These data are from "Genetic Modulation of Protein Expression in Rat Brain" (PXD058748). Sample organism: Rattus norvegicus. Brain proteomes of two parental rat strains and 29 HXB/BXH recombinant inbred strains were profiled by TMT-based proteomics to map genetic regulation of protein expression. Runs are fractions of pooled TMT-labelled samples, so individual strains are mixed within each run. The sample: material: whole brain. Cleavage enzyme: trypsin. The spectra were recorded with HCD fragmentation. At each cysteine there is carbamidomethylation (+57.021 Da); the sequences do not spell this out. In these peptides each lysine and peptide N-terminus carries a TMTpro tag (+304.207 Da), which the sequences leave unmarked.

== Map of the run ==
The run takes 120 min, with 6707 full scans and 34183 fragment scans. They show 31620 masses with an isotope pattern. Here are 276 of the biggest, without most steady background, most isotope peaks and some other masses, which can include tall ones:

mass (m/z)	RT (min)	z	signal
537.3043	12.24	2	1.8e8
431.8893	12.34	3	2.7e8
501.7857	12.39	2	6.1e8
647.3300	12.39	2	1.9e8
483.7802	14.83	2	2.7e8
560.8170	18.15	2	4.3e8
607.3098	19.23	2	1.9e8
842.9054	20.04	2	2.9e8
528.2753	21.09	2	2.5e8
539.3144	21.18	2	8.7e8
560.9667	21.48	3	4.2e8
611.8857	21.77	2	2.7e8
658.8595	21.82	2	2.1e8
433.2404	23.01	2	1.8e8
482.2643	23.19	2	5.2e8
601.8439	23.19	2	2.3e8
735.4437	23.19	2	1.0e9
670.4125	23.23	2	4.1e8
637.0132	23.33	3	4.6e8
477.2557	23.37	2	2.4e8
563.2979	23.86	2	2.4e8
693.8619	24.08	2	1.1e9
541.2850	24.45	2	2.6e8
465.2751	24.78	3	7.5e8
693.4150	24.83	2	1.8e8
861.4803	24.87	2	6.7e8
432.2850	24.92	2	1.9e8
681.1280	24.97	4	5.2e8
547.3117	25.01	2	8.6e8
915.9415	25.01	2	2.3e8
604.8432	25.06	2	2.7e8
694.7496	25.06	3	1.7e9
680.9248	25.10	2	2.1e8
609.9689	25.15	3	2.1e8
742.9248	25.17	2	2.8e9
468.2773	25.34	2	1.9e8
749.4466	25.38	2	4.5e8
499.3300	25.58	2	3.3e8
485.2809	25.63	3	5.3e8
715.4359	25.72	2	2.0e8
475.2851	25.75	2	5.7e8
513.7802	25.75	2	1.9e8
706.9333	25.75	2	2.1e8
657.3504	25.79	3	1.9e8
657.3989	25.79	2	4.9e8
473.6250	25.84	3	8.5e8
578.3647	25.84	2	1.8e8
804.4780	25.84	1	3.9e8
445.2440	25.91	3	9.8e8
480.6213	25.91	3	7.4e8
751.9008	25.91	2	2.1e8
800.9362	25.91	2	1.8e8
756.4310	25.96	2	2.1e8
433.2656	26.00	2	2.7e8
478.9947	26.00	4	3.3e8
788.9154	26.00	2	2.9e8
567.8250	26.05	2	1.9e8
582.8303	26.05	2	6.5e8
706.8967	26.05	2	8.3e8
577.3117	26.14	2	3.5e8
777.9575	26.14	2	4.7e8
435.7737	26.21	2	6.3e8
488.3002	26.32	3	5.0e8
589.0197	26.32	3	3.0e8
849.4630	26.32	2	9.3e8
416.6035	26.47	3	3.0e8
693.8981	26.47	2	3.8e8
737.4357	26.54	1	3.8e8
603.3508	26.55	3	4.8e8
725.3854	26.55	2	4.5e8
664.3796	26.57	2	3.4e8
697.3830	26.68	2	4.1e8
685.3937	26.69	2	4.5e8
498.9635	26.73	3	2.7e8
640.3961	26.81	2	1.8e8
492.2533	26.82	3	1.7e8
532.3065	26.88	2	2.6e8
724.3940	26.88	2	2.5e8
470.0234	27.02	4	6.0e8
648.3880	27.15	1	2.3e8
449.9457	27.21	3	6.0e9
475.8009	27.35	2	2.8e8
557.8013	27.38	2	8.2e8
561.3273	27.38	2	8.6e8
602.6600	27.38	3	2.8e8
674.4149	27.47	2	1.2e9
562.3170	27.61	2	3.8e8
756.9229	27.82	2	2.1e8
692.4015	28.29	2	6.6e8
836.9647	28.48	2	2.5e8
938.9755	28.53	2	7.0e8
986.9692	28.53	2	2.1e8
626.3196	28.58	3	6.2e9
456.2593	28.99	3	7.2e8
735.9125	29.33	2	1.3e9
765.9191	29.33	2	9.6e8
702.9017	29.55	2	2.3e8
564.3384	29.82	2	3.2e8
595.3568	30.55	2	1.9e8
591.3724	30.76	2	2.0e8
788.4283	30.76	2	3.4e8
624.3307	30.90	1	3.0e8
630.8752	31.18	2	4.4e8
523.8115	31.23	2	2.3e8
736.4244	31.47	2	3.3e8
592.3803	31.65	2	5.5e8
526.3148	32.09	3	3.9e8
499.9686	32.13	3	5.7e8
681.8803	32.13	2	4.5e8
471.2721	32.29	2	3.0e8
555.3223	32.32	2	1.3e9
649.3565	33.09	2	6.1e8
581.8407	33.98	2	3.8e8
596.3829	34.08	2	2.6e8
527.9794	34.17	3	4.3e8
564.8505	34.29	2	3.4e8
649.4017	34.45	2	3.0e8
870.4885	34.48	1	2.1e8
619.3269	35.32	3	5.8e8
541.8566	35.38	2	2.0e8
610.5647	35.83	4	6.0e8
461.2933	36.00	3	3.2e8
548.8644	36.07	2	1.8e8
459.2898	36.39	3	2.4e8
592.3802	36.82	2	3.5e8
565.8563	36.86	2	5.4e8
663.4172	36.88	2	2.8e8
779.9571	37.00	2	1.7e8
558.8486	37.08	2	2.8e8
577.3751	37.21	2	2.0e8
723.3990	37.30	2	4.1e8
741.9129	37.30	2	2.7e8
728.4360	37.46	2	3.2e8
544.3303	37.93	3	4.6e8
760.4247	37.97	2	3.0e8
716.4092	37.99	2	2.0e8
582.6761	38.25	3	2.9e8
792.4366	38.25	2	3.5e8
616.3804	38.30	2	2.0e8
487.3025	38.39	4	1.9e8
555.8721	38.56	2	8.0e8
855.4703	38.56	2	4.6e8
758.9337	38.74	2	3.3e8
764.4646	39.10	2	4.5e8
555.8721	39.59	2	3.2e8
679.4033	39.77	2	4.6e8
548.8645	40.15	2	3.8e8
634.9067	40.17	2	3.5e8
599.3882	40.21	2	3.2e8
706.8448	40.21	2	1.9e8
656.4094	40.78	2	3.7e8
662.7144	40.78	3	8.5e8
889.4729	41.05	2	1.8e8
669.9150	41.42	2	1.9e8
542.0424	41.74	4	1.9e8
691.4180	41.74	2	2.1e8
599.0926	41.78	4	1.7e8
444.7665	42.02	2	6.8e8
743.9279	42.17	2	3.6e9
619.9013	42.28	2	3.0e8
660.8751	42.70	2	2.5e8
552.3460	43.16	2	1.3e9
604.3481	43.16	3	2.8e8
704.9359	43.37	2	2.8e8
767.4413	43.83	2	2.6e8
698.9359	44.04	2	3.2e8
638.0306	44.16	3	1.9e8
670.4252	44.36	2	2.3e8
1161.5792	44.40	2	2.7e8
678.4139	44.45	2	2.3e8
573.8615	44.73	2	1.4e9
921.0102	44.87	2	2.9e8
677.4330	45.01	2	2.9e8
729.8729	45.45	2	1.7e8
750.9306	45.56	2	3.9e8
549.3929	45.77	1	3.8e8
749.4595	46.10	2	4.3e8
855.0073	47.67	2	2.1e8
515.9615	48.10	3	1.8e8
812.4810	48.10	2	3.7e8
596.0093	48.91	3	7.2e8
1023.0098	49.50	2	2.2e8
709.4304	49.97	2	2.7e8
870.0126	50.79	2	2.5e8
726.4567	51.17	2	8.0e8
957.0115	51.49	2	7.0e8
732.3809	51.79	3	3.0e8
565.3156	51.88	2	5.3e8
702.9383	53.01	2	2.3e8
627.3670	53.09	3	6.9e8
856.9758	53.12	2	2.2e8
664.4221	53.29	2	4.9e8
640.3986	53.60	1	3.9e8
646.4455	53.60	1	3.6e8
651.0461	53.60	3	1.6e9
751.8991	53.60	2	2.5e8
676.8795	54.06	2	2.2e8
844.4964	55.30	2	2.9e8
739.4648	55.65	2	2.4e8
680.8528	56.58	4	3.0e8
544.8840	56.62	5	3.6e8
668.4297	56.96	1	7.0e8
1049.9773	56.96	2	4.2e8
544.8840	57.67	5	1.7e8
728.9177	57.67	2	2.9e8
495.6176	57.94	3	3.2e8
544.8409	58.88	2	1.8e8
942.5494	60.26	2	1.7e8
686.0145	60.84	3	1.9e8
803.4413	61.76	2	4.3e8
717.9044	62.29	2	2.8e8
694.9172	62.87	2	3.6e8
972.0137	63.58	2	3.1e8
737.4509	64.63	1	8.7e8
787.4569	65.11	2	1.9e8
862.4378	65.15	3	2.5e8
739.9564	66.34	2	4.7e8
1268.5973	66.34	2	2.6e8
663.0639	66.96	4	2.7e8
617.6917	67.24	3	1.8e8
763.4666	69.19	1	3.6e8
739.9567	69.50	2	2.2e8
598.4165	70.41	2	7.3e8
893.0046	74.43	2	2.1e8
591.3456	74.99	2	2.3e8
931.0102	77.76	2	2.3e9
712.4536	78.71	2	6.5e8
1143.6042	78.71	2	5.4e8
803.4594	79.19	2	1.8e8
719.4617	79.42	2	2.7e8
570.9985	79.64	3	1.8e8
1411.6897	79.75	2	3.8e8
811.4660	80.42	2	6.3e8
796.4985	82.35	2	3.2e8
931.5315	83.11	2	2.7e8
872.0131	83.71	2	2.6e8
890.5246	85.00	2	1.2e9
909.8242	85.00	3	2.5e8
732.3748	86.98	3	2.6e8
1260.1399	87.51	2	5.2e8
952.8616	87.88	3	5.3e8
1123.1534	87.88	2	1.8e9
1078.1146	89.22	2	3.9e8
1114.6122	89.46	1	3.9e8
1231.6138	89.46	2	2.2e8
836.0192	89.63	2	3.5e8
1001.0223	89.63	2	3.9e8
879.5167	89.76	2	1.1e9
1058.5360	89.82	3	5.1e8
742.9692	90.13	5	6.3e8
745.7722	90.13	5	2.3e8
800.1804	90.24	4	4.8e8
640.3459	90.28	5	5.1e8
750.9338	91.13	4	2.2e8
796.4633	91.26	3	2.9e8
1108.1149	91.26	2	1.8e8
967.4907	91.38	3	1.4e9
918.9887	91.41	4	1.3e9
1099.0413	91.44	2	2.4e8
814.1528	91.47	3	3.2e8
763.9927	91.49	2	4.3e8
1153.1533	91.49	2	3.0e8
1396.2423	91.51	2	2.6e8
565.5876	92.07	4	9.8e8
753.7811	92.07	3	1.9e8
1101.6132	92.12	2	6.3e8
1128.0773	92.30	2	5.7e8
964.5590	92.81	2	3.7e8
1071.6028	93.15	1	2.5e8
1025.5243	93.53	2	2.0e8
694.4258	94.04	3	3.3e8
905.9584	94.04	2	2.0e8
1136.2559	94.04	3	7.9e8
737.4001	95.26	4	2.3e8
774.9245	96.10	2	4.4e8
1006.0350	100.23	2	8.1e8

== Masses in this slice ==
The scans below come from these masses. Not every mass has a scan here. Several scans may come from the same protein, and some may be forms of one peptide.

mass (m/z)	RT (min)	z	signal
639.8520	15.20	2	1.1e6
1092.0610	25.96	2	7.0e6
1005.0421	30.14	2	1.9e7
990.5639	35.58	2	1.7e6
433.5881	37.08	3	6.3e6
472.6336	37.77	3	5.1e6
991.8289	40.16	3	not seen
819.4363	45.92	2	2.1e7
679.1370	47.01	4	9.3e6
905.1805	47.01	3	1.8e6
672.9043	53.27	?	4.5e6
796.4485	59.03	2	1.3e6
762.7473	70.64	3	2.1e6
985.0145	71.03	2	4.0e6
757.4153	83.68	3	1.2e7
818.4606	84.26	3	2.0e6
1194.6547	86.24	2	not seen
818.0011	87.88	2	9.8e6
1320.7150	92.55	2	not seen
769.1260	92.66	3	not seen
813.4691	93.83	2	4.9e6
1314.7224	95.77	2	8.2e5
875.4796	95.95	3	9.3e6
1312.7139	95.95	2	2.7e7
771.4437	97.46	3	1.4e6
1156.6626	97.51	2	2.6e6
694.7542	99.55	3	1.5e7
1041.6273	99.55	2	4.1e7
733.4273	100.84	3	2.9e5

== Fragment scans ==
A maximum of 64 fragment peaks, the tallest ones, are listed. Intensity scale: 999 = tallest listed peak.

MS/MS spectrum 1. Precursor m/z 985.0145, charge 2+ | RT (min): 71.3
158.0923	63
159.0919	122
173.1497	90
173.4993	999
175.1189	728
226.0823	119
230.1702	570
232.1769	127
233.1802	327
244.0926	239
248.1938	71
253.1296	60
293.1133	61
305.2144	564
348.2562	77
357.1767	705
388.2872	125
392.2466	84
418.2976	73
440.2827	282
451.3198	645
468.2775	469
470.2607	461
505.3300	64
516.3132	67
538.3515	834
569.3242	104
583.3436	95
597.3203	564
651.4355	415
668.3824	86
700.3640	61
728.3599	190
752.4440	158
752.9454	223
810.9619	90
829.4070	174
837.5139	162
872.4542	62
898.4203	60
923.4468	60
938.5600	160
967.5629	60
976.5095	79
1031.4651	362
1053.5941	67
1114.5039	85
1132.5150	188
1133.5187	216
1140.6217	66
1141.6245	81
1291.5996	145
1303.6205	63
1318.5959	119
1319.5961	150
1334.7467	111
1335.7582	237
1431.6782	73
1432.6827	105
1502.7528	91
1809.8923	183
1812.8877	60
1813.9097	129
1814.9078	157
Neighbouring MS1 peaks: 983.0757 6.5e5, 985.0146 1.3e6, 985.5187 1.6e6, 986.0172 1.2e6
Leading candidate: YEMTSDTWISK
Match probability: 99%
Source protein: Inactive dipeptidyl peptidase 10 (Dpp10, Q6Q629)
Peaks accounted for: y2 at 538.3515, y1 at 451.3198, tag ion at 305.2144, b2 at 597.3203, b1 at 468.2775, y3 at 651.4355, b6 at 1031.4651, a1 at 440.2827, b7 isotope at 1133.5187, b3 at 728.3599, b7 at 1132.5150, b4 at 829.4070, y4 at 837.5139, y5 at 938.5600, b8 isotope at 1319.5961, imm(W) at 159.0919, b8 at 1318.5959, b9 isotope at 1432.6827, a2 at 569.3242, b7-H2O at 1114.5039, y7 isotope at 1141.6245, precursor-NH3++ at 976.5095, b9 at 1431.6782, y6 at 1053.5941, y7 at 1140.6217, a3 at 700.3640

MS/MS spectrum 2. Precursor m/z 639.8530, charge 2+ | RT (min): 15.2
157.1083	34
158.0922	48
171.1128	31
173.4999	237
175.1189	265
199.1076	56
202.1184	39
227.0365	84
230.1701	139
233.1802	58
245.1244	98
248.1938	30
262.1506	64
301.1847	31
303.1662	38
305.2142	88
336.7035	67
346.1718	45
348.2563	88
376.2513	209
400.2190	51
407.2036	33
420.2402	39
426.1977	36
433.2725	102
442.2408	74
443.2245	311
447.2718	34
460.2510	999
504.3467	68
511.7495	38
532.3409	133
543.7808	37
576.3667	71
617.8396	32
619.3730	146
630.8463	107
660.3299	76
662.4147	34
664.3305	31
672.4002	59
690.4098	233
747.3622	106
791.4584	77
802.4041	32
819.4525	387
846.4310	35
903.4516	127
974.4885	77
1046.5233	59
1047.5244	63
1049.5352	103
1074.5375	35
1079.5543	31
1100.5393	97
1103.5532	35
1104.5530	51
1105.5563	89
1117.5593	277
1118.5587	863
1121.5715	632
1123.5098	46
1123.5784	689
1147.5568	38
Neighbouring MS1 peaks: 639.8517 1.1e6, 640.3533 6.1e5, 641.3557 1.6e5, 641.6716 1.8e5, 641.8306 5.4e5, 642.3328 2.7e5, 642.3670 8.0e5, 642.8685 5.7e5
Leading candidate: AGVSAEPTSR
Match probability: 99%
Source protein: cGMP-dependent protein kinase 2 (Prkg2, Q64595)
Peaks accounted for: y4 at 460.2510, b6 at 819.4525, y4-NH3 at 443.2245, y1 at 175.1189, b5 at 690.4098, b1 at 376.2513, b4 at 619.3730, b3 at 532.3409, y9 at 903.4516, precursor-H2O++ at 630.8463, y7 at 747.3622, b2 at 433.2725, y2-NH3 at 245.1244, tag ion at 305.2142, a1 at 348.2563, a6 at 791.4584, y6 at 660.3299, y4-H2O at 442.2408, a3 at 504.3467, y2 at 262.1506, b5-H2O at 672.4002, internal PT at 199.1076, y1-NH3 at 158.0922, y3-NH3 at 346.1718, y8 at 846.4310, a5 at 662.4147, y1-H2O at 157.1083, internal PT-CO at 171.1128

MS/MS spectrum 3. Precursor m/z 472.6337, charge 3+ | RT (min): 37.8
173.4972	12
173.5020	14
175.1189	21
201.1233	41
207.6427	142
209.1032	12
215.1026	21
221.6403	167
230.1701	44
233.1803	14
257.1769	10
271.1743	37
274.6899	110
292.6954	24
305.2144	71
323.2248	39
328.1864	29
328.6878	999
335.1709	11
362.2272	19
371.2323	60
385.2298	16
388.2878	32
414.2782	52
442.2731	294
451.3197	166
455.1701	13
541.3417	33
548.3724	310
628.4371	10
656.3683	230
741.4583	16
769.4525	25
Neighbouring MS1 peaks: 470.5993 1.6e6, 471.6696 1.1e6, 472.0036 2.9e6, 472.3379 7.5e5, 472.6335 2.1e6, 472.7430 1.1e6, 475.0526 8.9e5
Leading candidate: HVDIVPK
Match probability: 99%
Source protein: Ectopic P-granules 5 autophagy tethering factor (Epg5, A0A0G2JZ84)
Peaks accounted for: b3++ at 328.6878, y2 at 548.3724, b1 at 442.2731, b3 at 656.3683, b1++ at 221.6403, y1 at 451.3197, y2++ at 274.6899, tag ion at 305.2144, a1 at 414.2782, b2++ at 271.1743, b2 at 541.3417, internal VDI at 328.1864, b4 at 769.4525, internal VD at 215.1026, b4++ at 385.2298, a4 at 741.4583

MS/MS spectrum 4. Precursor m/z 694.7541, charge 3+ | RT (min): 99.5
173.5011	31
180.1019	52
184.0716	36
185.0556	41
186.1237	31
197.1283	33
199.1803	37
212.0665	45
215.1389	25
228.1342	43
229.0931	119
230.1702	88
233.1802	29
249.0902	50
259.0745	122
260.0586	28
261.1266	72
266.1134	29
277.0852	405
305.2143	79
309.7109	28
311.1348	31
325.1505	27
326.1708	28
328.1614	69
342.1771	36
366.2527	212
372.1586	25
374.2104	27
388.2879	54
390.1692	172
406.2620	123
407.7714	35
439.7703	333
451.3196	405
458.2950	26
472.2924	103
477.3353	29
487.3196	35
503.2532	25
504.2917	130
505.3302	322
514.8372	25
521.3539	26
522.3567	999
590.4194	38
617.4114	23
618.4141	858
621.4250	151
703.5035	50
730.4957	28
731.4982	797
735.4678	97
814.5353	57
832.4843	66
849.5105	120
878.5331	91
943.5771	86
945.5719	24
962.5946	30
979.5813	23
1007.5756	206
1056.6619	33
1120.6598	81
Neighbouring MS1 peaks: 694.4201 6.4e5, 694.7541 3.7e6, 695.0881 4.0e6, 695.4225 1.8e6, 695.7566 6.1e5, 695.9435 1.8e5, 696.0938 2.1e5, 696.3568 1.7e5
Leading candidate: TVLIM(ox)ELINNVAK
Match probability: 99%
Source protein: ATP synthase F(1) complex catalytic subunit beta, mitochondrial (Atp5f1b, P10719)
Peaks accounted for: y2 at 522.3567, b3 at 618.4141, b4 at 731.4982, internal M(ox)E at 277.0852, y1 at 451.3196, b2 at 505.3302, b6 at 1007.5756, internal IM(ox)E at 390.1692, y3 at 621.4250, b1 at 406.2620, internal M(ox)E-H2O at 259.0745, y5 at 849.5105, internal NN at 229.0931, y4 at 735.4678, b5 at 878.5331, b6-CH4SO at 943.5771, b7 at 1120.6598, tag ion at 305.2143, internal IM(ox) at 261.1266, internal NNV at 328.1614, y5-NH3 at 832.4843, b5-CH4SO at 814.5353, a4 at 703.5035, internal M(ox)E-CO at 249.0902, internal IN at 228.1342, a3 at 590.4194, internal INN at 342.1771, b2-H2O at 487.3196, b7-CH4SO at 1056.6619, y6 at 962.5946, a2 at 477.3353, internal LIM(ox) at 374.2104, internal LIM(ox)E at 503.2532, internal IM(ox)E-H2O at 372.1586, y6-NH3 at 945.5719, a6 at 979.5813

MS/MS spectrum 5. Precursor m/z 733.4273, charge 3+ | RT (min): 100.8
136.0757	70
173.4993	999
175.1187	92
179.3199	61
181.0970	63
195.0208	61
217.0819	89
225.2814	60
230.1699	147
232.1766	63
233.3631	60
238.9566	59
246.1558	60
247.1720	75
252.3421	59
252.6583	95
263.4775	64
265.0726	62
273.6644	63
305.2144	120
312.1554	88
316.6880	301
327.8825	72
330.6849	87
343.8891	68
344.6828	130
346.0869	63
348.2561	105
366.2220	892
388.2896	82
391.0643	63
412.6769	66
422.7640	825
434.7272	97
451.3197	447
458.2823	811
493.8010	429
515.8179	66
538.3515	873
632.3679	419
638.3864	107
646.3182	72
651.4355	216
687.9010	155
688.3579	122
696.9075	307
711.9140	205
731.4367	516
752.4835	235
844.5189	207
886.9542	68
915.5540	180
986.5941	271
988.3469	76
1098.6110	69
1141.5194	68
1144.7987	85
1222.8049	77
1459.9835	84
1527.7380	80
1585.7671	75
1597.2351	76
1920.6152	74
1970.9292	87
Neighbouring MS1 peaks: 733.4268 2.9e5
Leading candidate: AQQVLAALESMTLSK
Match probability: 99%
Source protein: Ectopic P-granules 5 autophagy tethering factor (Epg5, A0A0G2JZ84)
Peaks accounted for: y2 at 538.3515, b4 at 731.4367, y1 at 451.3197, b3 at 632.3679, b7 at 986.5941, y4 at 752.4835, y3 at 651.4355, b5 at 844.5189, b6 at 915.5540, tag ion at 305.2144, a1 at 348.2561

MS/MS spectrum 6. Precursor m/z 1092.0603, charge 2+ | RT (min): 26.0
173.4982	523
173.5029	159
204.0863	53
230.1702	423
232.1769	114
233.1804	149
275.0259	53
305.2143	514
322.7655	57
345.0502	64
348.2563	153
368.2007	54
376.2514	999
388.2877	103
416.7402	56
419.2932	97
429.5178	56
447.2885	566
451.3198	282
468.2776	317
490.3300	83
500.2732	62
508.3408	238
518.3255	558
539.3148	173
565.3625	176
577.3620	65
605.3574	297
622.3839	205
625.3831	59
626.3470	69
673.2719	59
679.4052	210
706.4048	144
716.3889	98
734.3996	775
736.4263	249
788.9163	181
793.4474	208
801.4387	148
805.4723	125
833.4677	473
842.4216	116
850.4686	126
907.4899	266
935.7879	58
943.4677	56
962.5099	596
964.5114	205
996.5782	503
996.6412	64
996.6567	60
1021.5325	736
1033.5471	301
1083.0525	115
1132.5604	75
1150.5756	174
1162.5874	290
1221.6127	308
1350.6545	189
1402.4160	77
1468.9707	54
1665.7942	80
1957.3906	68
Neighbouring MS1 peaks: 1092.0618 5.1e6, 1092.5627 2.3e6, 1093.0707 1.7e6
Leading candidate: AAASEVEAEGGGGGGGGGGK
Match probability: 99%
Source protein: vitamin-K-epoxide reductase (warfarin-sensitive) (Vkorc1l1, A0ABK0LTA0)
Peaks accounted for: b1 at 376.2514, b5 at 734.3996, y11 at 1021.5325, b7 at 962.5099, b2 at 447.2885, b3 at 518.3255, tag ion at 305.2143, b6 at 833.4677, y13 at 1221.6127, b8 at 1033.5471, b4 at 605.3574, b9 at 1162.5874, y1 at 451.3198, y9 at 907.4899, y6 at 736.4263, y2 at 508.3408, y5 at 679.4052, y7 at 793.4474, y4 at 622.3839, y10 at 964.5114, y14 at 1350.6545, y3 at 565.3625, y12 at 1150.5756, a1 at 348.2563, a5 at 706.4048, y8 at 850.4686, a6 at 805.4723, precursor-H2O++ at 1083.0525, b5-H2O at 716.3889, a2 at 419.2932, a3 at 490.3300, y17 at 1665.7942, y12-H2O at 1132.5604, a4 at 577.3620

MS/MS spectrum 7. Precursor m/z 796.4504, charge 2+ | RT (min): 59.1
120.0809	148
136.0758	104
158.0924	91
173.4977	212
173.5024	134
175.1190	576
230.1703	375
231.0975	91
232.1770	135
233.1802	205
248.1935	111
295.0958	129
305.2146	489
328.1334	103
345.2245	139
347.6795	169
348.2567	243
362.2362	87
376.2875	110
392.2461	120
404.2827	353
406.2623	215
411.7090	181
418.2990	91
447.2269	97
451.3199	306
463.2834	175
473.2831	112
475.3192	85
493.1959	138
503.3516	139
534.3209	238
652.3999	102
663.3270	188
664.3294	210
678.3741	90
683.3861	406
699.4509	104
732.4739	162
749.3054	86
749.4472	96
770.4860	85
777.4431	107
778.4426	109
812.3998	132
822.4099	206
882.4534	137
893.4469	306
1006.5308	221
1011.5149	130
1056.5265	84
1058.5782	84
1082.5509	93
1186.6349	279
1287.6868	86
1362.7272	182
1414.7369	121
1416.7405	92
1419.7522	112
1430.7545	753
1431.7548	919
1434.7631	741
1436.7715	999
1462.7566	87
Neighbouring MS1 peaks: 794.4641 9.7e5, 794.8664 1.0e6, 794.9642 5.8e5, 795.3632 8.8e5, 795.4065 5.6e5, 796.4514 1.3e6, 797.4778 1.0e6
Leading candidate: TGACQALIQGLR
Match probability: 99%
Source protein: Tumor necrosis factor receptor superfamily member 6 (Fas, Q63199)
Peaks accounted for: y1 at 175.1190, tag ion at 305.2146, b6 at 893.4469, y11 at 1186.6349, b3 at 534.3209, b7 at 1006.5308, b1 at 406.2623, b5 at 822.4099, b2 at 463.2834, y3 at 345.2245, y4 at 473.2831, y6 at 699.4509, y1-NH3 at 158.0924, y7 at 770.4860, y9 at 1058.5782

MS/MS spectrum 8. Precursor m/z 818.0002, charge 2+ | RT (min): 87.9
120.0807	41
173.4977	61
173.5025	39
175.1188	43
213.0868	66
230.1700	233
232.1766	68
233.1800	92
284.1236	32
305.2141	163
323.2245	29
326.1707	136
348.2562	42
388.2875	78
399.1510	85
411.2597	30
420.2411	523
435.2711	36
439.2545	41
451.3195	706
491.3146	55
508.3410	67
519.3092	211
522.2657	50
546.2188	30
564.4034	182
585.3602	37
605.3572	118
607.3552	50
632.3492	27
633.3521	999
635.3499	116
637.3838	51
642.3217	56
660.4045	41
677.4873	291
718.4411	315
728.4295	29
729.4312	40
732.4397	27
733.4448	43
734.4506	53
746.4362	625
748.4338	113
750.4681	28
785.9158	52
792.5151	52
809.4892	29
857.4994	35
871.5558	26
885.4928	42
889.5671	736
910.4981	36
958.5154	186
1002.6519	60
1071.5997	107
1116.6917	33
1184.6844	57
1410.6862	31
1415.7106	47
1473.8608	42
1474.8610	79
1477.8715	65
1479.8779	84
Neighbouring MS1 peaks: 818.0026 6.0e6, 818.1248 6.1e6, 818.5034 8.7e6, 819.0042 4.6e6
Leading candidate: DVNIPDLIK
Match probability: 99%
Source protein: Janus kinase and microtubule interacting protein 2 (Jakmip2, A0A0G2JT21)
Peaks accounted for: b3 at 633.3521, y5 at 889.5671, y1 at 451.3195, b4 at 746.4362, b1 at 420.2411, a4 at 718.4411, y3 at 677.4873, b2 at 519.3092, b6 at 958.5154, y2 at 564.4034, tag ion at 305.2141, internal IPD at 326.1707, a3 at 605.3572, b7 at 1071.5997, internal PD at 213.0868, y6 at 1002.6519, b8 at 1184.6844, a2 at 491.3146, y4 at 792.5151, internal IPDL at 439.2545, y7 at 1116.6917, precursor-NH3++ at 809.4892, b4-H2O at 728.4295, y5-H2O at 871.5558
Likely also present: CGIIHPGEDFLCLEGK [z=3] - y2 at 508.3410, b2 at 522.2657, b3 at 635.3499, y3 at 637.3838, b4 at 748.4338, y4 at 750.4681, b5 at 885.4928, y5 at 910.4981

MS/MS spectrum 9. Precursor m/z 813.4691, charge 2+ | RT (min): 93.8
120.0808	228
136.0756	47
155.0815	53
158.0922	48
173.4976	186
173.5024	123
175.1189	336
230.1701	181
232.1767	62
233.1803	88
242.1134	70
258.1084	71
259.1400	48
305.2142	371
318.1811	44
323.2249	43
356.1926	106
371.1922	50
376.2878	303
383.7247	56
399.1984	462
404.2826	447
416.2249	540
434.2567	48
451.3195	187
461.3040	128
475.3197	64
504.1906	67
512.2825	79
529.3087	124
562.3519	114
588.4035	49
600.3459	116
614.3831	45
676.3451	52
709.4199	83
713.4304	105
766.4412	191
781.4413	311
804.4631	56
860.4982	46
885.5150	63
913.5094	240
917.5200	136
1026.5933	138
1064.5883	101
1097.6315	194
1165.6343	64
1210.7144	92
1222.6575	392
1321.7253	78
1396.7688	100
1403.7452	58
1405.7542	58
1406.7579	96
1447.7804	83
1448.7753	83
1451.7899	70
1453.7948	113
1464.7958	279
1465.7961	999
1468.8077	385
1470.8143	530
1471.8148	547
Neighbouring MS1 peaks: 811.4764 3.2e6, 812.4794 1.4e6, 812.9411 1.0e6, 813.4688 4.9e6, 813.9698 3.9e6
Leading candidate: VGTFGFLALPGSR
Match probability: 99%
Source protein: Acetylcholinesterase (Ache, P37136)
Peaks accounted for: y4 at 416.2249, y4-NH3 at 399.1984, b1 at 404.2826, y12 at 1222.6575, tag ion at 305.2142, y1 at 175.1189, a1 at 376.2878, b6 at 913.5094, imm(F) at 120.0808, b8 at 1097.6315, b5 at 766.4412, b7 at 1026.5933, y9 at 917.5200, b2 at 461.3040, y5 at 529.3087, y6 at 600.3459, b3 at 562.3519, y7 at 713.4304, y10 at 1064.5883, b9 at 1210.7144, b4 at 709.4199, y5-NH3 at 512.2825, internal PGS at 242.1134, y11 at 1165.6343, a6 at 885.5150, precursor-H2O++ at 804.4631, internal PG at 155.0815, y1-NH3 at 158.0922, y8 at 860.4982, internal GFL at 318.1811

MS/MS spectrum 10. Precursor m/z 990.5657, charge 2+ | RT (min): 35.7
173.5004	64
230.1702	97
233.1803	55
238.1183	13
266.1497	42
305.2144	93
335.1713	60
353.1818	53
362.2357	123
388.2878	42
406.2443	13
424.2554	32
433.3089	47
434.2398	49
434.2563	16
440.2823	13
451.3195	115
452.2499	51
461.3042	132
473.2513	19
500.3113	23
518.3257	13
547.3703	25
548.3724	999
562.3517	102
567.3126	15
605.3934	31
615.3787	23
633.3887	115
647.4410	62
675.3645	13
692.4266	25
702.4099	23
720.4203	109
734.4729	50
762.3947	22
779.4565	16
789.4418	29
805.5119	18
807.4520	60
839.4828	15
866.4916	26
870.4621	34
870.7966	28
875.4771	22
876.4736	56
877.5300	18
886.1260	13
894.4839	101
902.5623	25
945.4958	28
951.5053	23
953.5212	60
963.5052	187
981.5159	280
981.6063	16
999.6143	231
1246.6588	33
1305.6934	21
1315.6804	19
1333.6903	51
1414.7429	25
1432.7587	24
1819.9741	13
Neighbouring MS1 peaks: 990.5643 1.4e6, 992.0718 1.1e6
Leading candidate: GVTASSSSPPASVPK
Match probability: 99%
Source protein: Neural cell adhesion molecule 1 (Ncam1, A0A0G2K0M8)
Peaks accounted for: y2 at 548.3724, b8 at 981.5159, y7 at 999.6143, b8-H2O at 963.5052, b2 at 461.3042, b1 at 362.2357, b4 at 633.3887, y1 at 451.3195, b5 at 720.4203, b3 at 562.3517, b7 at 894.4839, tag ion at 305.2144, y3 at 647.4410, b6 at 807.4520, a8 at 953.5212, b7-H2O at 876.4736, internal SPPA at 353.1818, b12 at 1333.6903, internal PPASV at 452.2499, y4 at 734.4729, a2 at 433.3089, internal PPA at 266.1497, b11 at 1246.6588, a4 at 605.3934, b6-H2O at 789.4418, a7 at 866.4916, a5 at 692.4266, b13-H2O at 1414.7429, y6 at 902.5623, b13 at 1432.7587, y7++ at 500.3113, b5-H2O at 702.4099, b4-H2O at 615.3787, a12 at 1305.6934, b12-H2O at 1315.6804, y5 at 805.5119, a6 at 779.4565, y7-H2O at 981.6063

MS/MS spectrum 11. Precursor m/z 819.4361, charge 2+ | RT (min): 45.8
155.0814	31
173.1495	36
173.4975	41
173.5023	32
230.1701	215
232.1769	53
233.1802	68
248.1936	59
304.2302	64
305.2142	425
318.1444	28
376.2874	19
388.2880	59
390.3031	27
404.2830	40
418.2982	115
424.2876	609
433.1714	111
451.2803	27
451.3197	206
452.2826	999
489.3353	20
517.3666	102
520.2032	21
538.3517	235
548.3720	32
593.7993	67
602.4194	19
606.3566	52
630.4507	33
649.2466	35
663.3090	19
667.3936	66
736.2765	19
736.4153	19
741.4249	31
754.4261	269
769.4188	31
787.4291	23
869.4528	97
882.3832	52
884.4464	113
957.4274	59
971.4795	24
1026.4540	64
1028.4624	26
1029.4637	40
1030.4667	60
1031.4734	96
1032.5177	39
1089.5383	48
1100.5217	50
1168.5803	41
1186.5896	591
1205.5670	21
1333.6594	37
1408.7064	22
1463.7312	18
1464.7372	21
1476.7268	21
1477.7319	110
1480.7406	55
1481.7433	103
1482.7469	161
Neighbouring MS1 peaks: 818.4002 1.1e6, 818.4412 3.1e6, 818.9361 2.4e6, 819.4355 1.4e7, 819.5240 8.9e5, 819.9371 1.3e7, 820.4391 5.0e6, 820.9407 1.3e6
Leading candidate: FPGYDSESK
Match probability: 99%
Source protein: Large ribosomal subunit protein uL18 (Rpl5, P09895)
Peaks accounted for: b1 at 452.2826, a1 at 424.2876, y8 at 1186.5896, tag ion at 305.2142, y4 at 754.4261, y2 at 538.3517, y1 at 451.3197, b5 at 884.4464, internal PGYD at 433.1714, y5 at 869.4528, y8++ at 593.7993, y3 at 667.3936, b3 at 606.3566, b7 at 1100.5217, y7 at 1089.5383, y8-H2O at 1168.5803, y6 at 1032.5177, internal PGYDSE at 649.2466, a4 at 741.4249, b4 at 769.4188, internal PG at 155.0814, internal PGY at 318.1444, b6 at 971.4795, internal PGYDS at 520.2032, y4-H2O at 736.4153

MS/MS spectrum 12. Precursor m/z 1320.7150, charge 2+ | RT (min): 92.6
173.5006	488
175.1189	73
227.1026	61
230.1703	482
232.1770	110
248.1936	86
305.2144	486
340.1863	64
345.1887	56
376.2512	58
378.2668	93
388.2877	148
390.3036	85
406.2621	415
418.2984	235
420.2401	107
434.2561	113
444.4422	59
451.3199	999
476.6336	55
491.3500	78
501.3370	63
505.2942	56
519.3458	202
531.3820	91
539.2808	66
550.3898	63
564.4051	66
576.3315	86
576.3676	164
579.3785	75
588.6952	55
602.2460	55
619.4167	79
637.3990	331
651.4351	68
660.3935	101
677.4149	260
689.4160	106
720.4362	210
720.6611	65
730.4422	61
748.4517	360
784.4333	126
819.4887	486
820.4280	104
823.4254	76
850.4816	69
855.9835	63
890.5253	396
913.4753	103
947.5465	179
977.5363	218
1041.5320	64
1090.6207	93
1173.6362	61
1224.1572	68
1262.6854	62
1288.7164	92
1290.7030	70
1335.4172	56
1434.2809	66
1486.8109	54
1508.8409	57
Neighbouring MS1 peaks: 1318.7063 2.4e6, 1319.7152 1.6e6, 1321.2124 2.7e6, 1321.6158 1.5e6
Leading candidate: TLGTAAAGPELAELQEM(ox)WK
Match probability: 99%
Source protein: Spectrin beta chain, non-erythrocytic 2 (Sptbn2, Q9QWN8)
Peaks accounted for: y1 at 451.3199, tag ion at 305.2144, b6 at 819.4887, b1 at 406.2621, b7 at 890.5253, b5 at 748.4517, y2 at 637.3990, b4 at 677.4149, y5-CH4SO at 977.5363, y3-CH4SO at 720.4362, b2 at 519.3458, b8 at 947.5465, b3 at 576.3676, y3 at 784.4333, y4 at 913.4753, a1 at 378.2668, y6-CH4SO at 1090.6207, precursor-CH4SO++ at 1288.7164, a2 at 491.3500, y8-CH4SO at 1290.7030, y5 at 1041.5320, internal PEL at 340.1863, b2-H2O at 501.3370, b5-H2O at 730.4422, internal PE at 227.1026, b10 at 1173.6362, b13 at 1486.8109

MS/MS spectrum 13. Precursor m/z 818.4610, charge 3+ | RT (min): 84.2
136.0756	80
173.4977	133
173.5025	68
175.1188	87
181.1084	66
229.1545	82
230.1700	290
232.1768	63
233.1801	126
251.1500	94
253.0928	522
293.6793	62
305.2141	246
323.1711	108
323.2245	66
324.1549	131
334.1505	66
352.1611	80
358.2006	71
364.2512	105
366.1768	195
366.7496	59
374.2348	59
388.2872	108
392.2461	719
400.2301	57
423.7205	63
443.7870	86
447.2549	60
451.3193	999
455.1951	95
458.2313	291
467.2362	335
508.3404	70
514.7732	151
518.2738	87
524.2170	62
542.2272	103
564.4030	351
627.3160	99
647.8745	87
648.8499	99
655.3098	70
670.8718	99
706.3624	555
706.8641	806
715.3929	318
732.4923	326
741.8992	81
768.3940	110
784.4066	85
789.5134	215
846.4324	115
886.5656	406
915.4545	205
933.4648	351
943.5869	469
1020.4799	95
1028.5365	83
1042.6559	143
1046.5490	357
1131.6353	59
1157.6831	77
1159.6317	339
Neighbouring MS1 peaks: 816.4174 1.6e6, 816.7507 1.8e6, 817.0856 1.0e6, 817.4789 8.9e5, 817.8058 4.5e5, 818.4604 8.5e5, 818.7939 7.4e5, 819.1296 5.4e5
Leading candidate: SPPEMSLLHDVGPGPAIK
Match probability: 99%
Source protein: CRACD like (Cracdl, A0A8I6AQQ3)
Peaks accounted for: y1 at 451.3193, b10++ isotope at 706.8641, b1 at 392.2461, b10++ at 706.3624, internal HD at 253.0928, y7 at 943.5869, y6 at 886.5656, b7 at 1046.5490, b6 at 933.4648, y2 at 564.4030, b8 at 1159.6317, y4 at 732.4923, b4 at 715.3929, tag ion at 305.2141, y5 at 789.5134, b6-H2O at 915.4545, internal LHD at 366.1768, y8 at 1042.6559, internal PPE at 324.1549, b5 at 846.4324, internal PGPA at 323.1711, a1 at 364.2512, internal PPEMS at 542.2272, b9++ at 648.8499, internal PPEM at 455.1951, internal LH at 251.1500, y10++ at 647.8745, y6++ at 443.7870, b12++ at 784.4066, b7-H2O at 1028.5365, internal HDV at 352.1611, y9 at 1157.6831, internal PPEMSL at 655.3098, a8 at 1131.6353, y4++ at 366.7496

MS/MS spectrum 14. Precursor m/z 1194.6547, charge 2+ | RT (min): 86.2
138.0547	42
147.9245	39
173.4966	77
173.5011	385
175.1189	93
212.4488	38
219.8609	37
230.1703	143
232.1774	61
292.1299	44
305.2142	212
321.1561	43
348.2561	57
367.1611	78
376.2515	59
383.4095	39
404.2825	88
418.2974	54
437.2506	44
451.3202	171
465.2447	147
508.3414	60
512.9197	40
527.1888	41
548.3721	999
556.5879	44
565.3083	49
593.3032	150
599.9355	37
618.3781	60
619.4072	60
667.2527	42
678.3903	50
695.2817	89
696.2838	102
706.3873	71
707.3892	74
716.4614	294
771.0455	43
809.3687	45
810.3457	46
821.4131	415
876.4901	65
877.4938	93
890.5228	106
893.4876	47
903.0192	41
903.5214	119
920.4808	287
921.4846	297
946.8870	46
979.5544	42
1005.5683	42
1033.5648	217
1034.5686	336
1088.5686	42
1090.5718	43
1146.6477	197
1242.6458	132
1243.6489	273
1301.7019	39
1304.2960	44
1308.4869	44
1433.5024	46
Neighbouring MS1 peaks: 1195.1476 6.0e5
Leading candidate: CQLDVLLPGPDCPAPK
Match probability: 90%
Source protein: CCN family member 3 (Ccn3, Q9QZQ5)
Peaks accounted for: y2 at 548.3721, b4 at 821.4131, b5 isotope at 921.4846, y4 at 716.4614, b5 at 920.4808, b6 at 1033.5648, tag ion at 305.2142, b7 at 1146.6477, y1 at 451.3202, b2 at 593.3032, b1 at 465.2447, y9 at 1242.6458, internal PGPD at 367.1611, b3 at 706.3873, y5 at 876.4901, y3 at 619.4072, a3 at 678.3903, a2 at 565.3083, a1 at 437.2506, y7 at 1088.5686, a6 at 1005.5683, internal PGPDC at 527.1888

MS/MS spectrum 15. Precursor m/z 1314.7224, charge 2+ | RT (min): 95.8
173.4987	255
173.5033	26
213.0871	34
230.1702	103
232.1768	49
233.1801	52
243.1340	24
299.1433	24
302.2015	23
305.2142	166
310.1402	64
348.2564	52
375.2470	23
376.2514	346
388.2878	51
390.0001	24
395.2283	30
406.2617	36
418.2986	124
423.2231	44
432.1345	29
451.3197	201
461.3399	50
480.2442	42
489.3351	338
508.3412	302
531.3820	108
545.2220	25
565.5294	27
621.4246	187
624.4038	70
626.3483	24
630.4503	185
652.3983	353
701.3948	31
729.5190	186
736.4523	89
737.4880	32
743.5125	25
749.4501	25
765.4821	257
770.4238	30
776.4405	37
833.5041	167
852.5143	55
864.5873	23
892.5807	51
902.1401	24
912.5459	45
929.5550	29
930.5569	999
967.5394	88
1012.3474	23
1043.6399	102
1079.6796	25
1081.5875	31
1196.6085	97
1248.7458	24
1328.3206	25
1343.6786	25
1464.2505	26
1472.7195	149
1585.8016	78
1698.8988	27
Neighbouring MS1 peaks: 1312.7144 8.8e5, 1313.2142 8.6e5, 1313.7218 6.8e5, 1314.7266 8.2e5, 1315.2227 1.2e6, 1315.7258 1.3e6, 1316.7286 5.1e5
Leading candidate: ALYLSDNDFEILPPDIGK
Match probability: 99%
Source protein: Ras suppressor protein 1 (Rsu1, A0A8I5ZQM5)
Peaks accounted for: y6 at 930.5569, b3 at 652.3983, b1 at 376.2514, b2 at 489.3351, y2 at 508.3412, b4 at 765.4821, y1 at 451.3197, y3 at 621.4246, y5 at 833.5041, tag ion at 305.2142, b10 at 1472.7195, y7 at 1043.6399, b8 at 1196.6085, y4 at 736.4523, b6 at 967.5394, b11 at 1585.8016, a3 at 624.4038, internal PPD at 310.1402, b5 at 852.5143, a1 at 348.2564, a2 at 461.3399, y6-H2O at 912.5459, internal LPPD at 423.2231, internal PPDIG at 480.2442, internal PD at 213.0871, a4 at 737.4880, b7 at 1081.5875, internal SDND at 432.1345, b12 at 1698.8988, b9 at 1343.6786, internal EI at 243.1340

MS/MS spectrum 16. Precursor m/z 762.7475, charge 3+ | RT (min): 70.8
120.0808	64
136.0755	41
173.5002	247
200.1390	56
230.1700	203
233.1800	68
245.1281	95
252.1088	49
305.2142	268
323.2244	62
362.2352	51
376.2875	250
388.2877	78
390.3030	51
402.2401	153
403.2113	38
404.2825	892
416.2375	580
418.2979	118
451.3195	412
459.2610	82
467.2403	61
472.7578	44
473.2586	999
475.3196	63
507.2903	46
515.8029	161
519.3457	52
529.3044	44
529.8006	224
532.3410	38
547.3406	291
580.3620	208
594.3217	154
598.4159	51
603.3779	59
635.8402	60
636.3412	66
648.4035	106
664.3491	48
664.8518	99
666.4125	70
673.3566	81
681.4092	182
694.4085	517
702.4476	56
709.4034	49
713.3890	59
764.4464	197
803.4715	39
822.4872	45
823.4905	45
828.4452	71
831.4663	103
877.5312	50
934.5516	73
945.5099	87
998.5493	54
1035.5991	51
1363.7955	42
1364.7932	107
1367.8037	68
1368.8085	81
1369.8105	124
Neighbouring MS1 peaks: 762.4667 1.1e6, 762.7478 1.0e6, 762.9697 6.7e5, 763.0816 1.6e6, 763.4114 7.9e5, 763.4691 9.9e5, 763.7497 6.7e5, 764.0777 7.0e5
Leading candidate: LEFHNIETGIM(ox)TEK
Match probability: 99%
Source protein: Neurexin-3 (Nrxn3, Q07310)
Peaks accounted for: b5++ at 473.2586, b4++ at 416.2375, b3 at 694.4085, y1 at 451.3195, b2 at 547.3406, tag ion at 305.2142, b6++ at 529.8006, y2 at 580.3620, y4-CH4SO at 764.4464, y3 at 681.4092, b7++ at 594.3217, b1 at 418.2979, b4 at 831.4663, b5 at 945.5099, b9++ at 673.3566, y6-CH4SO at 934.5516, y4 at 828.4452, a3 at 666.4125, b8-H2O++ isotope at 636.3412, imm(F) at 120.0808, b8-H2O++ at 635.8402, y6 at 998.5493, a2 at 519.3457, a1 at 390.3030, y7-CH4SO at 1035.5991, y5-CH4SO at 877.5312, internal HN at 252.1088, b9-H2O++ at 664.3491, a4 at 803.4715
Likely also present: GLGAVLEEK [z=2] - b2 at 475.3196, b3 at 532.3410, b4 at 603.3779, b5 at 702.4476, y3 at 709.4034, y4 at 822.4872

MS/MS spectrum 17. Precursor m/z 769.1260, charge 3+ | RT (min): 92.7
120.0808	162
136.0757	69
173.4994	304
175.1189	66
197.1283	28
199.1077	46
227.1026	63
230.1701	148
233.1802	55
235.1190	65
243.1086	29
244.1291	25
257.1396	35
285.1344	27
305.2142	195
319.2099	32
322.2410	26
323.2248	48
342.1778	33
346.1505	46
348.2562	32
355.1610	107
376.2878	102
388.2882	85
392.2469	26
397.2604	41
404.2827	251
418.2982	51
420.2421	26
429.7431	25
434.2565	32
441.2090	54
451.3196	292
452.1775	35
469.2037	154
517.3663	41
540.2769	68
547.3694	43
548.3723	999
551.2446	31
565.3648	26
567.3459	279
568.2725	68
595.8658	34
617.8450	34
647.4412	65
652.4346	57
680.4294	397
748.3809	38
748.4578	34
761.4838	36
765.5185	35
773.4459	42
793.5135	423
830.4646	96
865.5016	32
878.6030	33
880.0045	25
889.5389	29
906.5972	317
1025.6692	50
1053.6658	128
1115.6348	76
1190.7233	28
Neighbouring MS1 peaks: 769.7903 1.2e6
Leading candidate: VYIILFHPEQNVPK
Match probability: 99%
Source protein: Metabotropic glutamate receptor 4 (Grm4, P31423)
Peaks accounted for: y2 at 548.3723, b4 at 793.5135, b3 at 680.4294, b5 at 906.5972, y1 at 451.3196, b2 at 567.3459, b1 at 404.2827, tag ion at 305.2142, imm(F) at 120.0808, internal PEQN at 469.2037, b6 at 1053.6658, internal PEQ at 355.1610, a1 at 376.2878, y7 at 1115.6348, imm(Y) at 136.0757, internal PEQNV at 568.2725, y3 at 647.4412, internal HP at 235.1190, internal PE at 227.1026, a3 at 652.4346, a6 at 1025.6692, internal PE-CO at 199.1077, y4 at 761.4838, internal FH-CO at 257.1396, a4 at 765.5185, b7++ at 595.8658, y8-H2O++ at 617.8450, internal QNV at 342.1778, a5 at 878.6030, internal QN at 243.1086, y5 at 889.5389, b7 at 1190.7233, internal VP at 197.1283, internal FH at 285.1344

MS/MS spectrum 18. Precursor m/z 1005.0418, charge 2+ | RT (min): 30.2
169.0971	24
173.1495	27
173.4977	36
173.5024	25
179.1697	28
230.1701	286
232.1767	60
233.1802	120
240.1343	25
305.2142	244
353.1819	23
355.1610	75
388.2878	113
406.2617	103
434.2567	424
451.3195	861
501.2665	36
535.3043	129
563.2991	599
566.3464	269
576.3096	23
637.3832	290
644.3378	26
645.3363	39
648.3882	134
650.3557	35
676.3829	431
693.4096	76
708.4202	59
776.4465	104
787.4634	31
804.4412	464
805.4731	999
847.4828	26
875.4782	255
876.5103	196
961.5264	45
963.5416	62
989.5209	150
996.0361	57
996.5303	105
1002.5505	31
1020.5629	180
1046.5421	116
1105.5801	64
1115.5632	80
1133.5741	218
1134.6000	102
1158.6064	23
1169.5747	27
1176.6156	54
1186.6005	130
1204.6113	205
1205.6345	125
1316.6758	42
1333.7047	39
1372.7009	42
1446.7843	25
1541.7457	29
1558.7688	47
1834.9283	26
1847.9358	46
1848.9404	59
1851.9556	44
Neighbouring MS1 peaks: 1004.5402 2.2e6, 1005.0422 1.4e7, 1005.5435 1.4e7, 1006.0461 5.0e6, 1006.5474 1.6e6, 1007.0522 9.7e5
Leading candidate: EELQANGSAPAADK
Match probability: 99%
Source protein: Myristoylated alanine-rich C-kinase substrate (Marcks, P30009)
Peaks accounted for: y5 at 805.4731, y1 at 451.3195, b2 at 563.2991, b4 at 804.4412, b3 at 676.3829, b1 at 434.2567, y3 at 637.3832, y2 at 566.3464, b5 at 875.4782, tag ion at 305.2142, b8 at 1133.5741, b9 at 1204.6113, y6 at 876.5103, y8 at 1020.5629, b6 at 989.5209, a3 at 648.3882, b9-H2O at 1186.6005, a2 at 535.3043, y10 at 1205.6345, b7 at 1046.5421, precursor-NH3++ at 996.5303, a4 at 776.4465, a1 at 406.2617, y9 at 1134.6000, b8-H2O at 1115.5632, internal PAAD at 355.1610, a8 at 1105.5801, y7 at 963.5416, y4 at 708.4202, precursor-H2O++ at 996.0361, a9 at 1176.6156, b13 at 1558.7688, a6 at 961.5264, y11-NH3 at 1316.6758, b11 at 1372.7009, y11 at 1333.7047, y8-H2O at 1002.5505, y5-H2O at 787.4634, b13-NH3 at 1541.7457, a5 at 847.4828, internal APA at 240.1343, y12 at 1446.7843, internal AP at 169.0971

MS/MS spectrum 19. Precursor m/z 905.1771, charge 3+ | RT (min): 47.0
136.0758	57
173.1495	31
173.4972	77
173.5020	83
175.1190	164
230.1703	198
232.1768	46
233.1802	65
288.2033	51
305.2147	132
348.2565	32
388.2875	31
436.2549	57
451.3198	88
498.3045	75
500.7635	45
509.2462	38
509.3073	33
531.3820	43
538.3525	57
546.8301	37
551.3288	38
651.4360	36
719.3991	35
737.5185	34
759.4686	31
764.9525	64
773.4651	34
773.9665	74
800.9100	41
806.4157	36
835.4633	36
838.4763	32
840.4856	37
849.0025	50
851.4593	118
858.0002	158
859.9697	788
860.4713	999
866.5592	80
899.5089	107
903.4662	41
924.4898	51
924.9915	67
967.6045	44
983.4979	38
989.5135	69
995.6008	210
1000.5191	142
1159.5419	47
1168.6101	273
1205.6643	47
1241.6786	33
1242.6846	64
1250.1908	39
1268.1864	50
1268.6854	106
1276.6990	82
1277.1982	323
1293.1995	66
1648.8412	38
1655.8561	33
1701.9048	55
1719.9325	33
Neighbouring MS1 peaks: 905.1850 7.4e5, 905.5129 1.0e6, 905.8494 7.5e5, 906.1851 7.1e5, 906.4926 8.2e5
Leading candidate: KEEPPSLRPAPPPISGGGYR
Match probability: 99%
Source protein: Fibrinogen beta chain (Fgb, P14480)
Peaks accounted for: y17++ isotope at 860.4713, y17++ at 859.9697, y12 at 1168.6101, b3 at 995.6008, y1 at 175.1190, y10 at 1000.5191, tag ion at 305.2147, y17-NH3++ at 851.4593, precursor-NH3+++ at 899.5089, b2 at 866.5592, b3++ at 498.3045, y18++ isotope at 924.9915, b8-NH3++ at 764.9525, imm(Y) at 136.0758, y17-NH3 at 1701.9048, y18++ at 924.4898, b10-NH3++ at 849.0025, y10++ at 500.7635, a3 at 967.6045, y9 at 903.4662, internal PPSLR at 551.3288, y10-NH3 at 983.4979, y5 at 509.2462, b4++ at 546.8301, y8 at 806.4157, y14++ at 719.3991, b8++ at 773.4651, b1 at 737.5185

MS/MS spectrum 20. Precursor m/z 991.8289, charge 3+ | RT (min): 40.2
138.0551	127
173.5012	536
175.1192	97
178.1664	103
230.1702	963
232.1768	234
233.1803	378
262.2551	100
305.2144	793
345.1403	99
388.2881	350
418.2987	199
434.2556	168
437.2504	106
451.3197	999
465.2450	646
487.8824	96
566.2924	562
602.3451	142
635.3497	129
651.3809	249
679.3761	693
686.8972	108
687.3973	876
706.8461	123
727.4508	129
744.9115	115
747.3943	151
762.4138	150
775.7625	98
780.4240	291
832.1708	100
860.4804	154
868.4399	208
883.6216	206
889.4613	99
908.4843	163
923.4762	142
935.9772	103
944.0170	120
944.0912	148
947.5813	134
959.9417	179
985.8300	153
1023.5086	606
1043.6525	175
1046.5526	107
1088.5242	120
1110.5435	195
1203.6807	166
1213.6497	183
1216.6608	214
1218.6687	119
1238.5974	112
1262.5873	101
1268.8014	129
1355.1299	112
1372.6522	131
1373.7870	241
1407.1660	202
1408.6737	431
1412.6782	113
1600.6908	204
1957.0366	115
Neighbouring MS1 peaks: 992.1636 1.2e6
Leading candidate: CTLTQDSQCSDGLCCKK
Match probability: 99%
Source protein: ADAM metallopeptidase domain 22 (Adam22, A0A8I5Y6E8)
Peaks accounted for: y1 at 451.3197, y6++ at 687.3973, tag ion at 305.2144, b3 at 679.3761, b1 at 465.2450, b6 at 1023.5086, b2 at 566.2924, b4 at 780.4240, a3 at 651.3809, y6 at 1373.7870, y9++ at 868.4399, y2 at 883.6216, b11 at 1600.6908, b7 at 1110.5435, y3 at 1043.6525, y4 at 1203.6807, b5 at 908.4843, precursor-H2O+++ at 985.8300, b4-H2O at 762.4138, y4++ at 602.3451, y13-H2O++ at 1088.5242, y7++ at 744.9115, b8 at 1238.5974, a1 at 437.2504, internal TQD at 345.1403

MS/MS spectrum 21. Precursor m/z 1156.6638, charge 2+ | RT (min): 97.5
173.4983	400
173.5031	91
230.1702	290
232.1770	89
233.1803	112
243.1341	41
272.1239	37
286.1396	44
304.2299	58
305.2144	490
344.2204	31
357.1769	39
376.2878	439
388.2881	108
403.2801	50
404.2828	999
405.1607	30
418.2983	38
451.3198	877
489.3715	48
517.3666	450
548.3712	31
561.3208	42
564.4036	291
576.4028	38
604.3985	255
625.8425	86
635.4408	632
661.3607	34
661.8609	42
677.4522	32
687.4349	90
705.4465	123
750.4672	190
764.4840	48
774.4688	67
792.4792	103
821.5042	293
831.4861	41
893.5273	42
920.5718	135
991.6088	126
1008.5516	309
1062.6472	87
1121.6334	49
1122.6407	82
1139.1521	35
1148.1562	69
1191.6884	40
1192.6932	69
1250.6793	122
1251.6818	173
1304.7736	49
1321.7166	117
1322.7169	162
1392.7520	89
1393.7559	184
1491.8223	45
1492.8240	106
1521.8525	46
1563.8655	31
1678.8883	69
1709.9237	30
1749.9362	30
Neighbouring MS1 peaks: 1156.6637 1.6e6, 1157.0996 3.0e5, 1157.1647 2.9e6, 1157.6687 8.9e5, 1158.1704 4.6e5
Leading candidate: VLSTSTDLEAAVADALK
Match probability: 99%
Source protein: a variant or close relative of Cytoplasmic linker associated protein 1 (Clasp1, A0A8I6AEZ5)
Peaks accounted for: b1 at 404.2828, y1 at 451.3198, y3 at 635.4408, tag ion at 305.2144, b2 at 517.3666, a1 at 376.2878, b7 at 1008.5516, y5 at 821.5042, y2 at 564.4036, b3 at 604.3985, y4 at 750.4672, b9 isotope at 1251.6818, b10 isotope at 1322.7169, y6 at 920.5718, y7 at 991.6088, b4 at 705.4465, b9 at 1250.6793, b10 at 1321.7166, b5 at 792.4792, b4-H2O at 687.4349, b11 at 1392.7520, y8 at 1062.6472, precursor-NH3++ at 1148.1562, b5-H2O at 774.4688, b8 at 1121.6334, y10 at 1304.7736, a2 at 489.3715, a5 at 764.4840, b12 at 1491.8223, internal VAD at 286.1396, b6 at 893.5273, internal LE at 243.1341, y9 at 1191.6884, internal AVAD at 357.1769, a3 at 576.4028, internal EAA at 272.1239, a4 at 677.4522, internal TSTD at 405.1607

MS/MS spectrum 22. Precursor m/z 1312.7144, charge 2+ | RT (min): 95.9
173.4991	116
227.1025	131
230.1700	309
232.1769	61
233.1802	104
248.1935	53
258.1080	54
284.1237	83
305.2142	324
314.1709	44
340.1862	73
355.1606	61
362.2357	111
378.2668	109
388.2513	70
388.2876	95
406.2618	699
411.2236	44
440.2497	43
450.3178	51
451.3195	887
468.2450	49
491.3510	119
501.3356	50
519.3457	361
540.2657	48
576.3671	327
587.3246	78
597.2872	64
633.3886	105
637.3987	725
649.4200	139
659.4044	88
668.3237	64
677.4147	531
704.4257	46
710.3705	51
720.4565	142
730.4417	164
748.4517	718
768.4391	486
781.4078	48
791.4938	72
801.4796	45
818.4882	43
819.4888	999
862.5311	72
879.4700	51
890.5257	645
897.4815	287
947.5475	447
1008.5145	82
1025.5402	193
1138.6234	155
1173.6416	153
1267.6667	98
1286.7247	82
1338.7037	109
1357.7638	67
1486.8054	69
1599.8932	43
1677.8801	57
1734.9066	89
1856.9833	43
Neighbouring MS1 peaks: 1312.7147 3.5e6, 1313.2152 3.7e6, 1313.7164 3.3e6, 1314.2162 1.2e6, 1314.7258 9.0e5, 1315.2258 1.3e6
Relative to scan 12, the neutral mass is about 16.00 Da lighter. Shared peaks include that scan's b5, b6, b7, b8, b10, b13, y1 and y2. Shifted by that mass: that scan's y3 to 768.4391, y4 to 897.4815, y5 to 1025.5402.
Leading candidate: TLGTAAAGPELAELQEMWK
Match probability: 99%
Source protein: Spectrin beta chain, non-erythrocytic 2 (Sptbn2, Q9QWN8)
Peaks accounted for: b6 at 819.4888, y1 at 451.3195, y2 at 637.3987, b5 at 748.4517, b1 at 406.2618, b7 at 890.5257, b4 at 677.4147, y3 at 768.4391, b8 at 947.5475, b2 at 519.3457, b3 at 576.3671, tag ion at 305.2142, y4 at 897.4815, y5 at 1025.5402, b5-H2O at 730.4417, y6 at 1138.6234, b10 at 1173.6416, a5 at 720.4565, a4 at 649.4200, internal PE at 227.1025, a2 at 491.3510, y8 at 1338.7037, a1 at 378.2668, y7 at 1267.6667, y12 at 1734.9066, b4-H2O at 659.4044, internal GPE at 284.1237, y5-NH3 at 1008.5145, b11 at 1286.7247, internal PEL at 340.1862, a6 at 791.4938, a7 at 862.5311, b13 at 1486.8054, b12 at 1357.7638, internal AGPE at 355.1606, y11 at 1677.8801, internal QE at 258.1080, y4-H2O at 879.4700, b2-H2O at 501.3356, internal PELAE at 540.2657, b6-H2O at 801.4796, internal ELA at 314.1709, internal PELA at 411.2236, b16 at 1856.9833, b14 at 1599.8932

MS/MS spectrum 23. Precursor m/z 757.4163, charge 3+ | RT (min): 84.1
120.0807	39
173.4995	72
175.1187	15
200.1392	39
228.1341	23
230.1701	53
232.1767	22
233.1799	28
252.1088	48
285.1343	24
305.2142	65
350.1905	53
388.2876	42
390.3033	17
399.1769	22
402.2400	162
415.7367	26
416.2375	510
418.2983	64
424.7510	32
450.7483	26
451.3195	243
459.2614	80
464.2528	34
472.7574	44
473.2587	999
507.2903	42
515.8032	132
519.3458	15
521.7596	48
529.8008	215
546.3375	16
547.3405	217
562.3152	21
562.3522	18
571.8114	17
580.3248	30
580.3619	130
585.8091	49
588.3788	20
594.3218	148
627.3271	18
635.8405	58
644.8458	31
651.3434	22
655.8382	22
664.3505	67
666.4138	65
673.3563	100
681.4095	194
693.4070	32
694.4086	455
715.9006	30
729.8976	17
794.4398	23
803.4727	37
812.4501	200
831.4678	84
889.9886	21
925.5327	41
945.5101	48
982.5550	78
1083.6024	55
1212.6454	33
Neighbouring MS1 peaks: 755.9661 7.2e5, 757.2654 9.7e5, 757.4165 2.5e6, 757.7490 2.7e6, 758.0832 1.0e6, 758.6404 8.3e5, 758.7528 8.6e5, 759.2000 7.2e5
Compared with scan 16, the neutral mass is about 15.99 Da lighter. Shared peaks include scan 16's b5, b5++, b6++, b7++, b9++, y1, y2 and y3. Moved by the same mass: scan 16's y4 to 812.4501, y6 to 982.5550.
Leading candidate: LEFHNIETGIMTEK
Match probability: 99%
Source protein: Neurexin-3 (Nrxn3, Q07310)
Peaks accounted for: b5++ at 473.2587, b4++ at 416.2375, b3 at 694.4086, y1 at 451.3195, b2 at 547.3405, b6++ at 529.8008, y4 at 812.4501, y3 at 681.4095, b7++ at 594.3218, y2 at 580.3619, b9++ at 673.3563, b4 at 831.4678, y6 at 982.5550, b9-H2O++ at 664.3505, tag ion at 305.2142, a3 at 666.4138, b1 at 418.2983, b8-H2O++ at 635.8405, y7 at 1083.6024, b7-NH3++ at 585.8091, b5 at 945.5101, internal HN at 252.1088, y5 at 925.5327, imm(F) at 120.0807, internal NI-CO at 200.1392, a4 at 803.4727, b5-H2O++ at 464.2528, y8 at 1212.6454, b8++ at 644.8458, internal FH at 285.1343, y4-H2O at 794.4398, internal NI at 228.1341, internal FHN at 399.1769, y2-H2O at 562.3522, a1 at 390.3033, b10++ at 729.8976, a2 at 519.3458

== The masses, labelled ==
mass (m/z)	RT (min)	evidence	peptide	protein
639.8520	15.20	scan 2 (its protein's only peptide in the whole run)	AGVSAEPTSR	Prkg2 (rests on one peptide)
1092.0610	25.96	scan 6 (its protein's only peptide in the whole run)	AAASEVEAEGGGGGGGGGGK	Vkorc1l1 (rests on one peptide)
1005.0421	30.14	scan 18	EELQANGSAPAADK	Marcks
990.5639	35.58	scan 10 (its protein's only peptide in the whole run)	GVTASSSSPPASVPK	Ncam1 (rests on one peptide)
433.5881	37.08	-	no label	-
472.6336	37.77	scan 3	HVDIVPK	Epg5
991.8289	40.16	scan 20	CTLTQDSQCSDGLCCKK	Adam22
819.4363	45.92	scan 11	FPGYDSESK	Rpl5
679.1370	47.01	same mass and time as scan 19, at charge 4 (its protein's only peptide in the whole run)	KEEPPSLRPAPPPISGGGYR	Fgb (rests on one peptide)
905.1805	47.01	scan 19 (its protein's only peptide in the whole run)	KEEPPSLRPAPPPISGGGYR	Fgb (rests on one peptide)
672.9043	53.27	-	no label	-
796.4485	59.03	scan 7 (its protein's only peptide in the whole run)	TGACQALIQGLR	Fas (rests on one peptide)
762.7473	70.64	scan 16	LEFHNIETGIM(ox)TEK	Nrxn3
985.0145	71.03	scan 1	YEMTSDTWISK	Dpp10
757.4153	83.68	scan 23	LEFHNIETGIMTEK	Nrxn3
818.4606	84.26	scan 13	SPPEMSLLHDVGPGPAIK	Cracdl
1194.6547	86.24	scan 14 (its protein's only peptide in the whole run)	CQLDVLLPGPDCPAPK	Ccn3 (rests on one peptide)
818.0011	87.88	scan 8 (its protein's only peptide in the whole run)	DVNIPDLIK	Jakmip2 (rests on one peptide)
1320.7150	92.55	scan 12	TLGTAAAGPELAELQEM(ox)WK	Sptbn2
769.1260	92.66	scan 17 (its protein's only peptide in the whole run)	VYIILFHPEQNVPK	Grm4 (rests on one peptide)
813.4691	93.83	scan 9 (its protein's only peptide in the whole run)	VGTFGFLALPGSR	Ache (rests on one peptide)
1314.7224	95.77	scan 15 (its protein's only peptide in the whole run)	ALYLSDNDFEILPPDIGK	Rsu1 (rests on one peptide)
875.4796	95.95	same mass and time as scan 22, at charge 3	TLGTAAAGPELAELQEMWK	Sptbn2
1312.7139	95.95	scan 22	TLGTAAAGPELAELQEMWK	Sptbn2
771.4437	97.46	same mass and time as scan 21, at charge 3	VLSTSTDLEAAVADALK	a variant or close relative of Clasp1
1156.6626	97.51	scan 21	VLSTSTDLEAAVADALK	a variant or close relative of Clasp1
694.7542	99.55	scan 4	TVLIM(ox)ELINNVAK	Atp5f1b
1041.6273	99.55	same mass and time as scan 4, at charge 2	TVLIM(ox)ELINNVAK	Atp5f1b
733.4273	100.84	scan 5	AQQVLAALESMTLSK	Epg5

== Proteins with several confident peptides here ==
- Scans 3 and 5: 2 peptides of Ectopic P-granules 5 autophagy tethering factor (Epg5, A0A0G2JZ84). These scans cover residues 2202-2208 and 2513-2527 of its 2575 residues.